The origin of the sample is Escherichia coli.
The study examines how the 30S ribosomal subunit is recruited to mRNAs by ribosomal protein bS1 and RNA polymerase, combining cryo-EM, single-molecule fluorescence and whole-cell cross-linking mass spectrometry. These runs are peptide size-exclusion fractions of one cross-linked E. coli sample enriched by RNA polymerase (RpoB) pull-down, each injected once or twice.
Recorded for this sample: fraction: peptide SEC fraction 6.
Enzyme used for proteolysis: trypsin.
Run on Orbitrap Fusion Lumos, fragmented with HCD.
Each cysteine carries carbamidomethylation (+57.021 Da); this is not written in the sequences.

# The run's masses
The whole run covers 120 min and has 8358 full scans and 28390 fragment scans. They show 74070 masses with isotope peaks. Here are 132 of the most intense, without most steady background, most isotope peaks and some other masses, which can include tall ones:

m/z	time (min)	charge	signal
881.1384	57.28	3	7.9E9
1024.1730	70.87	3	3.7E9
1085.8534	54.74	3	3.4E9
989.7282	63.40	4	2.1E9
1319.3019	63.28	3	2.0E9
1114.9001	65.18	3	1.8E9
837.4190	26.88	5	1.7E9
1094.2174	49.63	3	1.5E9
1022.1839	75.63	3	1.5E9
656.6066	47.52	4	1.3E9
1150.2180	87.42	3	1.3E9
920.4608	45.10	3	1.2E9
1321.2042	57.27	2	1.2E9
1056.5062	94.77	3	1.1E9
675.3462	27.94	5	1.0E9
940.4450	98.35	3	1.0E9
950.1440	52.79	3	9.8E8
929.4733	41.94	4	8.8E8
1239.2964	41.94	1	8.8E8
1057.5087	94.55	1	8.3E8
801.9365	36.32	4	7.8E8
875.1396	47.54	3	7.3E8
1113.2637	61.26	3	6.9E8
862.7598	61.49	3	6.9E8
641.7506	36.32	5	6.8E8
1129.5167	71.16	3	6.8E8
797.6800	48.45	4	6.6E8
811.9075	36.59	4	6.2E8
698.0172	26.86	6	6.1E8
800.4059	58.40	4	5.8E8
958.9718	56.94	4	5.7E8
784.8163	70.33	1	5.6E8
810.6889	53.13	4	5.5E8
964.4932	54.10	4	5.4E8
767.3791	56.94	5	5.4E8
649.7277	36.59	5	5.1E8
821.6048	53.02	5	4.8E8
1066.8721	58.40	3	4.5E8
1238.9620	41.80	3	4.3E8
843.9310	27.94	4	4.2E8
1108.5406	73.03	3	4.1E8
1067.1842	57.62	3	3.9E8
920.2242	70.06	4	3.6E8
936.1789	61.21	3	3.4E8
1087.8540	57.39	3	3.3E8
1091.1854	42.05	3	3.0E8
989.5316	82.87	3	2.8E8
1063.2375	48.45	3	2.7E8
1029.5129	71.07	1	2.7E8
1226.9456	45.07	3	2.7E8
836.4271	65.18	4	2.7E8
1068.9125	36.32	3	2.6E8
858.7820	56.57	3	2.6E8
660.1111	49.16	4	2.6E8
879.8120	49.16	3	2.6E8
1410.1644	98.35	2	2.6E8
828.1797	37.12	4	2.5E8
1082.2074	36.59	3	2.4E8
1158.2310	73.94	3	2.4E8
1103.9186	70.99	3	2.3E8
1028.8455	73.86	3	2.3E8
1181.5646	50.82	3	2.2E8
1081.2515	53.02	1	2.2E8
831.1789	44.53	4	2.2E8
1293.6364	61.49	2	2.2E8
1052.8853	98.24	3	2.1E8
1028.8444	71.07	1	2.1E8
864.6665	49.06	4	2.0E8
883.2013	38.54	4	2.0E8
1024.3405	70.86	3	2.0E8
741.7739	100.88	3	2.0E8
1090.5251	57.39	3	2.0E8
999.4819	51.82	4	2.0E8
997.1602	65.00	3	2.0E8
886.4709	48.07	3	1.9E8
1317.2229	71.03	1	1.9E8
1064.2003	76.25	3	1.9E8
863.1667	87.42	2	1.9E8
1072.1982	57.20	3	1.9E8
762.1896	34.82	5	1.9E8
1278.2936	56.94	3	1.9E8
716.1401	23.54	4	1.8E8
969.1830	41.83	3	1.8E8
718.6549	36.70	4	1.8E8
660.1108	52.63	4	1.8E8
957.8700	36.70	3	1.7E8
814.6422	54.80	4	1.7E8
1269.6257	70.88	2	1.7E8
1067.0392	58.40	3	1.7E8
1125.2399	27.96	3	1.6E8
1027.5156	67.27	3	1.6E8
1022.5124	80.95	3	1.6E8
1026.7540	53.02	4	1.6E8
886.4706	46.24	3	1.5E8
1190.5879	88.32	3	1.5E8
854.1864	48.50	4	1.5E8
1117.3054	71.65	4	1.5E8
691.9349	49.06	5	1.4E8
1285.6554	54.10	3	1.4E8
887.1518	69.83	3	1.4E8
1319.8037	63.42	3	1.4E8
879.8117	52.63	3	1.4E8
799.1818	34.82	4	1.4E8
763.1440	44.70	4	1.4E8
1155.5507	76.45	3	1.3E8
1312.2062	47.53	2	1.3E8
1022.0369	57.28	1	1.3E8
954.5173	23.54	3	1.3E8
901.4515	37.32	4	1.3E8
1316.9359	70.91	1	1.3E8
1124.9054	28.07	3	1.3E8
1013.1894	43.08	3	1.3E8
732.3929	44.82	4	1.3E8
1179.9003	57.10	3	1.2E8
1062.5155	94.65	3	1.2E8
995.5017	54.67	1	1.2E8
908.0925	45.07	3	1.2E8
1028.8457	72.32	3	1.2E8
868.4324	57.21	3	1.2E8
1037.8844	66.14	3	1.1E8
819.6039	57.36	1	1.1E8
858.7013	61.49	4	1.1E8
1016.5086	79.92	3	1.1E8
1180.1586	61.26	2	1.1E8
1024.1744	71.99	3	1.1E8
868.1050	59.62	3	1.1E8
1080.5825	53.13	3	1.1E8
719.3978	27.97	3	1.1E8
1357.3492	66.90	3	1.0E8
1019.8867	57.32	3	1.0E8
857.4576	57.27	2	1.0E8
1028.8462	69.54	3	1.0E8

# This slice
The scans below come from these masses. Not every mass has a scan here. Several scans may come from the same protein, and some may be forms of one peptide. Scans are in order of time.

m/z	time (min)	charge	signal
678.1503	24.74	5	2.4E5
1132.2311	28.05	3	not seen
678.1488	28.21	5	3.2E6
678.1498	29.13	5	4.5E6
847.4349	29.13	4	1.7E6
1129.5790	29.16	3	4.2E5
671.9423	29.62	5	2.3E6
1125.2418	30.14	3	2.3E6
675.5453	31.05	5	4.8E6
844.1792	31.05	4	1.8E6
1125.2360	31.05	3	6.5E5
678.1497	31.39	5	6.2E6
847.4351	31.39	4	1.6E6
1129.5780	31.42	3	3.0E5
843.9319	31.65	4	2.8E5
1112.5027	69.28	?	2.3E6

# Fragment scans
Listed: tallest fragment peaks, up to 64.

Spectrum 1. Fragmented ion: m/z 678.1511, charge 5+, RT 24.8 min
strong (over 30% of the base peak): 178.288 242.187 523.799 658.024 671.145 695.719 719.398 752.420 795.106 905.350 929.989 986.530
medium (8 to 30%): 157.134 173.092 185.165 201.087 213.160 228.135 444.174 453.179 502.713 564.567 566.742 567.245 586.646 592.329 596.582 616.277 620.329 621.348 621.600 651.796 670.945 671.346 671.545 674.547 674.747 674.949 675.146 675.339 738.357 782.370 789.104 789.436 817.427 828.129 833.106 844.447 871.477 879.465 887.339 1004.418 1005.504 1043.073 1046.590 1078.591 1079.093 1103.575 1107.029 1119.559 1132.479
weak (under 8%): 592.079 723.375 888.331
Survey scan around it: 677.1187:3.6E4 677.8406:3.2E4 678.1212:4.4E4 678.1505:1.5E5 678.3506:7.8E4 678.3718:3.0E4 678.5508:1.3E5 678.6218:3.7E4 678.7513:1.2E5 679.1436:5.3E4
Candidates: unidentified

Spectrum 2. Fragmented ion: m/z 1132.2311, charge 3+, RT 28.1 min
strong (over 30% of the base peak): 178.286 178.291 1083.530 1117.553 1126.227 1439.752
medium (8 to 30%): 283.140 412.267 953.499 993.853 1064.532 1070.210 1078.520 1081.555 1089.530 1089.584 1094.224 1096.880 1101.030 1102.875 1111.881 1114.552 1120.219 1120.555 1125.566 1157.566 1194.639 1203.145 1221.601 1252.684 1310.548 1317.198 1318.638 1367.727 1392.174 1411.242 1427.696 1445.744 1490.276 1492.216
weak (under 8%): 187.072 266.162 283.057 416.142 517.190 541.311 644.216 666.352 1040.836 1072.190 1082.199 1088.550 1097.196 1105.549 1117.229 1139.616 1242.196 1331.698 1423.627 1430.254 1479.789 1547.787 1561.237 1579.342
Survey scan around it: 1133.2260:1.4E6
Candidates: no peptide assigned

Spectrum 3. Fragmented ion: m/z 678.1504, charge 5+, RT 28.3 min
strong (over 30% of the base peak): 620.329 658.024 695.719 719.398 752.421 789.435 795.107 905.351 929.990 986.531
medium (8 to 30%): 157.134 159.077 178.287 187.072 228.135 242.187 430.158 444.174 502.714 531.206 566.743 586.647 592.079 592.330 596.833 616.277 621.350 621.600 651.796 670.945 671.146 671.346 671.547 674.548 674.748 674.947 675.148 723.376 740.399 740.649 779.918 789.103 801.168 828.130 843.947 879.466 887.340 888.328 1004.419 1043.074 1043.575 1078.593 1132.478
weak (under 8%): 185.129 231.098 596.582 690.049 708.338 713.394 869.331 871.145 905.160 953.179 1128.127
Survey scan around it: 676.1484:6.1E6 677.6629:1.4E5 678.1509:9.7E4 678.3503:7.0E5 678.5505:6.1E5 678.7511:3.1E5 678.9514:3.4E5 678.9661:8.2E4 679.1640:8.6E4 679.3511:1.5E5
Candidates: unidentified

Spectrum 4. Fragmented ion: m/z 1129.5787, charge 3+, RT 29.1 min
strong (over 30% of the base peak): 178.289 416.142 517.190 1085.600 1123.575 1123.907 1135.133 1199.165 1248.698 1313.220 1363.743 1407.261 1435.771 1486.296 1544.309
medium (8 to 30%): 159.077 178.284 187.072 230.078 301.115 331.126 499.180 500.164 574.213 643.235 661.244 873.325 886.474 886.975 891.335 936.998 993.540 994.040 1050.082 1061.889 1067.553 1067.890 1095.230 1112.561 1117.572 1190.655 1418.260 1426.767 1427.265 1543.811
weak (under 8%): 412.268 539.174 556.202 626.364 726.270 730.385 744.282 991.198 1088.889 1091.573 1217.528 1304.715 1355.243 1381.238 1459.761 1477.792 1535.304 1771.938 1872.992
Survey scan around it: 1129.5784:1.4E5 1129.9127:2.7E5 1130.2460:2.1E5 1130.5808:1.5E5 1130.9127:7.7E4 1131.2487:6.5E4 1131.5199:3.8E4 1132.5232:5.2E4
Candidates:
- DANDTGSTEVQVALLTAQINHLQGHFAE[+14.0157]HKK (confidence 0.85)
From: Small ribosomal subunit protein uS15 (rpsO, Q8X9M2)
Fragment matches:
159.08: a2
187.07: b2
230.08: int ND
301.12: b3
331.13: int NDT
412.27: y3
416.14: b4
499.18: b5-H2O
500.16: b5-NH3
517.19: b5
556.20: b6-H2O
574.21: b6
626.36: y5
643.24: b7-H2O
661.24: b7
730.39: y12++
744.28: b8-H2O
873.33: b9-H2O
886.47: y15++
886.98: y15++ iso1
891.34: b9
937.00: y16++
993.54: y17++
994.04: y17++ iso1
1050.08: y18++
1067.55: y29+++
1067.89: y29+++ iso1
1085.60: y19++
1123.58: parent-H2O+++
1123.91: parent-NH3+++
1135.13: y20++
1190.66: y10-H2O
1199.17: y21++
1217.53: b12
1248.70: y22++
1304.72: y23-NH3++
1313.22: y23++
1355.24: y24-NH3++
1363.74: y24++
1407.26: y25++
1426.77: y26-H2O++
1427.27: y26-NH3++
1435.77: y26++
1459.76: y12
1477.79: y27-NH3++
1486.30: y27++
1535.30: y28-NH3++
1543.81: y28++
1544.31: y28++ iso1
1771.94: y15
1872.99: y16

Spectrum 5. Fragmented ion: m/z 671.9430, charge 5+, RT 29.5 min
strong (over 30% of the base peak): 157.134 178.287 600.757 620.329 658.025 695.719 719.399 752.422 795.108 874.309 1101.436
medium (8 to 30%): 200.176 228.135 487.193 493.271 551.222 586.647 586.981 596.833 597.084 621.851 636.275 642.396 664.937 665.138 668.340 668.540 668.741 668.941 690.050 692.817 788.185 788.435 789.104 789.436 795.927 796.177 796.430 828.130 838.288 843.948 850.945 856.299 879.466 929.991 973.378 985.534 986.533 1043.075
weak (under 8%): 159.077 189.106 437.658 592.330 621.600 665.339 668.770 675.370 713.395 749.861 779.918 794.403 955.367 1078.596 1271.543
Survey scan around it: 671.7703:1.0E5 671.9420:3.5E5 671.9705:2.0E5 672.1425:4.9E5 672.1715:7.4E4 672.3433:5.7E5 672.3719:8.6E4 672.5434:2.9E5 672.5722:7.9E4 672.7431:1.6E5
Candidates:
- DAN[-17.0265]DTGSTEVQVALLTAQINHLQGHFAEHKK (confidence 0.35)
From: Small ribosomal subunit protein uS15 (rpsO, Q8X9M2), if the peptide is right
Fragment matches:
159.08: a2
228.14: int VQ
586.65: y15+++
586.98: y15+++ iso1
620.33: y16+++
658.03: y17+++
668.34: parent-H2O^5
668.54: parent-NH3^5
668.74: parent-NH3^5 iso1
668.94: parent-NH3^5 iso2
695.72: y18+++
719.40: y19+++
752.42: y20+++
779.92: y13++
795.11: y21+++
828.13: y22+++
843.95: y14++
856.30: b9-H2O
874.31: b9
879.47: y15++
929.99: y16++
955.37: b10-H2O
973.38: b10
986.53: y17++
1043.08: y18++
1078.60: y19++
1101.44: b11
1271.54: b13

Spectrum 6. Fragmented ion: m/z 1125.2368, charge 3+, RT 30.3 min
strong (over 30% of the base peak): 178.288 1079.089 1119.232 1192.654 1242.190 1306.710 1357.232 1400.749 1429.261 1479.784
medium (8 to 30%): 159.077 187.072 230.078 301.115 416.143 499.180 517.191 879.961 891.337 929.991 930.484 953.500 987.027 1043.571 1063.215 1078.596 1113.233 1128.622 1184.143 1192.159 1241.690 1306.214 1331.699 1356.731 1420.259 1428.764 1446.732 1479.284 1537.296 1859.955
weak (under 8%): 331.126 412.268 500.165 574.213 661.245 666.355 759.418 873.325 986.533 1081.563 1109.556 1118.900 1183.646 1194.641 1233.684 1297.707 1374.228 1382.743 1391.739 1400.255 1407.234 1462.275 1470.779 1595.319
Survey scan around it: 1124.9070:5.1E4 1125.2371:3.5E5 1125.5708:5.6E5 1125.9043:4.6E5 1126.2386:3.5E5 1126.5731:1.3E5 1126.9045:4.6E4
Against scan 4, this peptide measures about 13.03 Da lighter. The peaks in common include that scan's b2, b3, b4, b5, b6, b7, b9 and y3. Moved by the same mass, divided by the ion's charge: that scan's y12 to 1446.73, y15++ to 879.96, y16 to 1859.96, y16++ to 930.48, y17++ to 987.03.
Candidates:
- DANDTGSTEVQVALLTAQIN[+0.9840]HLQGHFAEHKK (confidence 0.98)
From: Small ribosomal subunit protein uS15 (rpsO, Q8X9M2)
Fragment matches:
159.08: a2
187.07: b2
230.08: int ND
301.12: b3
331.13: int NDT
412.27: y3
416.14: b4
499.18: b5-H2O
500.17: b5-NH3
517.19: b5
574.21: b6
661.25: b7
666.36: y11++
759.42: y6
873.33: b9-H2O
879.96: y15++
891.34: b9
930.48: y16++
953.50: y8
987.03: y17++
1043.57: y18++
1063.22: y29+++
1079.09: y19++
1081.56: y9
1119.23: parent-H2O+++
1128.62: y20++
1183.65: y21-H2O++
1184.14: y21-NH3++
1192.65: y21++
1194.64: y10
1242.19: y22++
1297.71: y23-H2O++
1306.71: y23++
1331.70: y11
1357.23: y24++
1391.74: y25-H2O++
1400.75: y25++
1420.26: y26-H2O++
1429.26: y26++
1446.73: y12
1470.78: y27-H2O++
1479.78: y27++
1537.30: y28++
1859.96: y16

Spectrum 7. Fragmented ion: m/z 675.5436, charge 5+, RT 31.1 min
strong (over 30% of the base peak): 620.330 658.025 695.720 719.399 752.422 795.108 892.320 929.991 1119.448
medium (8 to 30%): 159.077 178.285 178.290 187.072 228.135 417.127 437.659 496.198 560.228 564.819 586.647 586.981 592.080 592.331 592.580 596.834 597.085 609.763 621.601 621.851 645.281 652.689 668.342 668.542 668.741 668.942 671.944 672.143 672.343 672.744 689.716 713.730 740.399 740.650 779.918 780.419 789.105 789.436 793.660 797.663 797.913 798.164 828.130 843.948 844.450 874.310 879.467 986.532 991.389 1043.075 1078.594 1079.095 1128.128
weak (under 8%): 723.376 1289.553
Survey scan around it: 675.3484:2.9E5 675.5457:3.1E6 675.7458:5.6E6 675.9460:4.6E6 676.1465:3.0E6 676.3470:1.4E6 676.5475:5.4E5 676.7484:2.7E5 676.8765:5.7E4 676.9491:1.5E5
Candidates:
- DAN[+0.9840]DTGSTEVQVALLTAQINHLQGHFAEHKK (confidence 0.85)
From: Small ribosomal subunit protein uS15 (rpsO, Q8X9M2)
Fragment matches:
159.08: a2
187.07: b2
228.14: int VQ
417.13: b4
586.65: y15+++
586.98: y15+++ iso1
620.33: y16+++
658.03: y17+++
671.94: parent-H2O^5
672.14: parent-NH3^5
672.34: parent-NH3^5 iso1
695.72: y18+++
719.40: y19+++
723.38: y12++
752.42: y20+++
779.92: y13++
780.42: y13++ iso1
795.11: y21+++
828.13: y22+++
843.95: y14++
844.45: y14++ iso1
874.31: b9-H2O
879.47: y15++
892.32: b9
929.99: y16++
986.53: y17++
991.39: b10
1043.08: y18++
1078.59: y19++
1079.10: y19++ iso1
1119.45: b11
1128.13: y20++
1289.55: b13

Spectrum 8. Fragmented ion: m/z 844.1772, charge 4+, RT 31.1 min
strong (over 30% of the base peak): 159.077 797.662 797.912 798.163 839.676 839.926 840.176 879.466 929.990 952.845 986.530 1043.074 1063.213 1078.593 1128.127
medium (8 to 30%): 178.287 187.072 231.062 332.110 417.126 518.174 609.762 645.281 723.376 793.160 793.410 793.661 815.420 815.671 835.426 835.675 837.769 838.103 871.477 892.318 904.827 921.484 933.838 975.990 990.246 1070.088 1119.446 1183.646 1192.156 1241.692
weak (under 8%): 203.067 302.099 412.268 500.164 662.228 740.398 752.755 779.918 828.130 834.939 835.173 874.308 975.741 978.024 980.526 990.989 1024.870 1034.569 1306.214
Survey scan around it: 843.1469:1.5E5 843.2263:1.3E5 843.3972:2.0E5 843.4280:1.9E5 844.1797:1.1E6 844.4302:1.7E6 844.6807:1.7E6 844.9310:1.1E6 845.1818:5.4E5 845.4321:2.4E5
The same neutral mass as scan 7, at another charge and at about the same time. Recurring here: that scan's y13++, y15++, y16++, y17++, y18++, y19++, y20++ and y22+++.
Candidates:
- DAN[+0.9840]DTGSTEVQVALLTAQINHLQGHFAEHKK (confidence 0.98)
From: Small ribosomal subunit protein uS15 (rpsO, Q8X9M2)
Fragment matches:
159.08: a2
187.07: b2
203.07: int N[+0.9840]D-CO
231.06: int N[+0.9840]D
302.10: b3
332.11: int N[+0.9840]DT
412.27: y3
417.13: b4
500.16: b5-H2O
518.17: b5
662.23: b7
723.38: y12++
779.92: y13++
797.66: y29++++
797.91: y29++++ iso1
798.16: y29++++ iso2
815.42: y30++++
815.67: y30++++ iso1
828.13: y22+++
834.94: y14-H2O++
835.43: y14-NH3++
839.68: parent-H2O++++
839.93: parent-NH3++++
840.18: parent-NH3++++ iso1
874.31: b9-H2O
879.47: y15++
892.32: b9
904.83: y24+++
921.48: y16-NH3++
929.99: y16++
933.84: y25+++
952.85: y26+++
978.02: y17-NH3++
986.53: y17++
1024.87: y28+++
1034.57: y18-NH3++
1043.07: y18++
1063.21: y29+++
1070.09: y19-NH3++
1078.59: y19++
1119.45: b11
1128.13: y20++
1183.65: y21-NH3++
1192.16: y21++
1241.69: y22++
1306.21: y23++

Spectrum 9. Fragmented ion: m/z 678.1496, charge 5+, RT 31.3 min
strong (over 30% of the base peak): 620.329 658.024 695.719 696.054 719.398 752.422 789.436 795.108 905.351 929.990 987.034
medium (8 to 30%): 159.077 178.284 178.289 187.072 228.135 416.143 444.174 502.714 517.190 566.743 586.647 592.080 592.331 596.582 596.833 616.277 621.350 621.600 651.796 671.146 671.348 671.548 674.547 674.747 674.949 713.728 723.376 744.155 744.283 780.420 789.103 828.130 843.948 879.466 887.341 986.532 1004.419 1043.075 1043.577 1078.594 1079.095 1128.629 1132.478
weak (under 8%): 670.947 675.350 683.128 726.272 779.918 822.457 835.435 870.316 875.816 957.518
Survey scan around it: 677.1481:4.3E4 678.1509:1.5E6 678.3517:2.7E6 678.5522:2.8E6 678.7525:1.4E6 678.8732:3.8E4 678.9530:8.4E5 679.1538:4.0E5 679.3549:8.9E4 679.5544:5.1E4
Same neutral mass as scan 4, at another charge, but 2 min later. A modification may sit on another residue here, which would move the fragments between the two sites. Recurring here: scan 4's b2, b4 and b5.
Candidates:
- DANDTGSTE[+14.0157]VQVALLTAQINHLQGHFAEHKK (confidence 0.90)
From: Small ribosomal subunit protein uS15 (rpsO, Q8X9M2)
Fragment matches:
159.08: a2
187.07: b2
228.14: int VQ
416.14: b4
517.19: b5
586.65: y15+++
620.33: y16+++
658.02: y17+++
674.55: parent-H2O^5
674.75: parent-NH3^5
674.95: parent-NH3^5 iso1
695.72: y18+++
696.05: y18+++ iso1
719.40: y19+++
723.38: y12++
744.28: b8-H2O
752.42: y20+++
779.92: y13++
780.42: y13++ iso1
795.11: y21+++
828.13: y22+++
835.44: y14-NH3++
843.95: y14++
875.82: y23+++
879.47: y15++
887.34: b9-H2O
905.35: b9
929.99: y16++
957.52: y26+++
986.53: y17++
987.03: y17++ iso1
1004.42: b10
1043.08: y18++
1043.58: y18++ iso1
1078.59: y19++
1079.10: y19++ iso1
1132.48: b11

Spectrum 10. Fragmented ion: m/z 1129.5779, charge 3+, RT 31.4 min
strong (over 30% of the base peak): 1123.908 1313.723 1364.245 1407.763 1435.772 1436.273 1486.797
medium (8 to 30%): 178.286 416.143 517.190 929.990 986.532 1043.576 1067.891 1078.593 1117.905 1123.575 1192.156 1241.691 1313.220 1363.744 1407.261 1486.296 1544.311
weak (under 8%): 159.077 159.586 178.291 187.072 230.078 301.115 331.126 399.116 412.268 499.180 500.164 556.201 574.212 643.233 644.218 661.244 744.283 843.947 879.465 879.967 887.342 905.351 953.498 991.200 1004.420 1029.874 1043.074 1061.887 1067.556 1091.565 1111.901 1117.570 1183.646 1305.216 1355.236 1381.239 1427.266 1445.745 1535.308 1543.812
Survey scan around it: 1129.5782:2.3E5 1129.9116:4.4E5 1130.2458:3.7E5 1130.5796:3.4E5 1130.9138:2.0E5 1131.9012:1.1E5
Same neutral mass as scan 9, at another charge and at about the same time. Shared peaks include that scan's b9, b10, y14++, y15++, y16++, y17++, y18++ and y19++.
Candidates:
- DANDTGSTE[+14.0157]VQVALLTAQINHLQGHFAEHKK (confidence 0.90)
From: Small ribosomal subunit protein uS15 (rpsO, Q8X9M2)
Fragment matches:
159.08: a2
187.07: b2
230.08: int ND
301.12: b3
331.13: int NDT
399.12: b4-NH3
412.27: y3
416.14: b4
499.18: b5-H2O
500.16: b5-NH3
517.19: b5
556.20: b6-H2O
574.21: b6
643.23: b7-H2O
644.22: b7-NH3
661.24: b7
744.28: b8-H2O
843.95: y14++
879.47: y15++
879.97: y15++ iso1
887.34: b9-H2O
905.35: b9
929.99: y16++
953.50: y8
986.53: y17++
1004.42: b10
1043.07: y18++
1043.58: y18++ iso1
1067.56: y29+++
1067.89: y29+++ iso1
1078.59: y19++
1123.58: parent-H2O+++
1123.91: parent-NH3+++
1183.65: y21-NH3++
1192.16: y21++
1241.69: y22++
1313.22: y23++
1313.72: y23++ iso1
1355.24: y24-NH3++
1363.74: y24++
1364.25: y24++ iso1
1407.26: y25++
1407.76: y25++ iso1
1427.27: y26-NH3++
1435.77: y26++
1436.27: y26++ iso1
1445.75: y12
1486.30: y27++
1486.80: y27++ iso1
1535.31: y28-NH3++
1543.81: y28++
1544.31: y28++ iso1

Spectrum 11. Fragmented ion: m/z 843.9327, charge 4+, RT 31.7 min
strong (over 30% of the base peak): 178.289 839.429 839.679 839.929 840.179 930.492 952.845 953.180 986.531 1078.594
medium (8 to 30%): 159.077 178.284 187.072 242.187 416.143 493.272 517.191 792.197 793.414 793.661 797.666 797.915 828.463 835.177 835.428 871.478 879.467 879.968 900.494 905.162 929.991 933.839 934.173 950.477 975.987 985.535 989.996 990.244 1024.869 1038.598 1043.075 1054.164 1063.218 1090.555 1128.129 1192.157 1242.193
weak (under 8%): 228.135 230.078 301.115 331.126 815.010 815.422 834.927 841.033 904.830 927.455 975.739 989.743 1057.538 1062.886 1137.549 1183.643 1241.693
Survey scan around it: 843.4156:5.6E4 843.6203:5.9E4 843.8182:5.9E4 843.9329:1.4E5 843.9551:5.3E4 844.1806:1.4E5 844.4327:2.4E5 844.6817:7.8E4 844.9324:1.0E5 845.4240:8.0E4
Relative to scan 8, this peptide measures about 0.98 Da lighter. The peaks in common include that scan's y19++, y20++, y21++, y22++, y24+++, y25+++, y26+++ and y28+++. Moved by the same mass, divided by the ion's charge: scan 8's b3 to 301.12, b4 to 416.14, b5 to 517.19, y29+++ to 1062.89.
Candidates:
- DANDTGSTEVQVALLTAQINHLQGHFAEHKK (confidence 0.90)
From: Small ribosomal subunit protein uS15 (rpsO, Q8X9M2)
Fragment matches:
159.08: a2
187.07: b2
301.12: b3
331.13: int NDT
416.14: b4
517.19: b5
835.43: y14-NH3++
839.43: parent-H2O++++
839.68: parent-NH3++++
839.93: parent-NH3++++ iso1
840.18: parent-NH3++++ iso2
879.47: y15++
879.97: y15++ iso1
904.83: y24+++
905.16: y24+++ iso1
929.99: y16++
930.49: y16++ iso1
933.84: y25+++
934.17: y25+++ iso1
952.85: y26+++
953.18: y26+++ iso1
986.53: y17++
1024.87: y28+++
1043.08: y18++
1062.89: y29+++
1063.22: y29+++ iso1
1078.59: y19++
1128.13: y20++
1183.64: y21-NH3++
1192.16: y21++
1241.69: y22++
1242.19: y22++ iso1

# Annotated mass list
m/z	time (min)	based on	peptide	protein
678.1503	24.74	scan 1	unknown	-
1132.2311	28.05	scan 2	unknown	-
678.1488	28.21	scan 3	unknown	-
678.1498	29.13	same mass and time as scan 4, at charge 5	DANDTGSTEVQVALLTAQINHLQGHFAE[+14.0157]HKK	rpsO
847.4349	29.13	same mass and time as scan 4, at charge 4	DANDTGSTEVQVALLTAQINHLQGHFAE[+14.0157]HKK	rpsO
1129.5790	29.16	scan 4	DANDTGSTEVQVALLTAQINHLQGHFAE[+14.0157]HKK	rpsO
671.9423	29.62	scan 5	DAN[-17.0265]DTGSTEVQVALLTAQINHLQGHFAEHKK (only a guess)	rpsO, if the peptide is right
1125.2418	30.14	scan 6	DANDTGSTEVQVALLTAQIN[+0.9840]HLQGHFAEHKK	rpsO
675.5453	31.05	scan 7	DAN[+0.9840]DTGSTEVQVALLTAQINHLQGHFAEHKK	rpsO
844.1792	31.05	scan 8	DAN[+0.9840]DTGSTEVQVALLTAQINHLQGHFAEHKK	rpsO
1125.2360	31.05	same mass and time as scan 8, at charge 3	DAN[+0.9840]DTGSTEVQVALLTAQINHLQGHFAEHKK	rpsO
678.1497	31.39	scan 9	DANDTGSTE[+14.0157]VQVALLTAQINHLQGHFAEHKK	rpsO
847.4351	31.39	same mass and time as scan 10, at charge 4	DANDTGSTE[+14.0157]VQVALLTAQINHLQGHFAEHKK	rpsO
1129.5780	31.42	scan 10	DANDTGSTE[+14.0157]VQVALLTAQINHLQGHFAEHKK	rpsO
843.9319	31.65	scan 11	DANDTGSTEVQVALLTAQINHLQGHFAEHKK	rpsO
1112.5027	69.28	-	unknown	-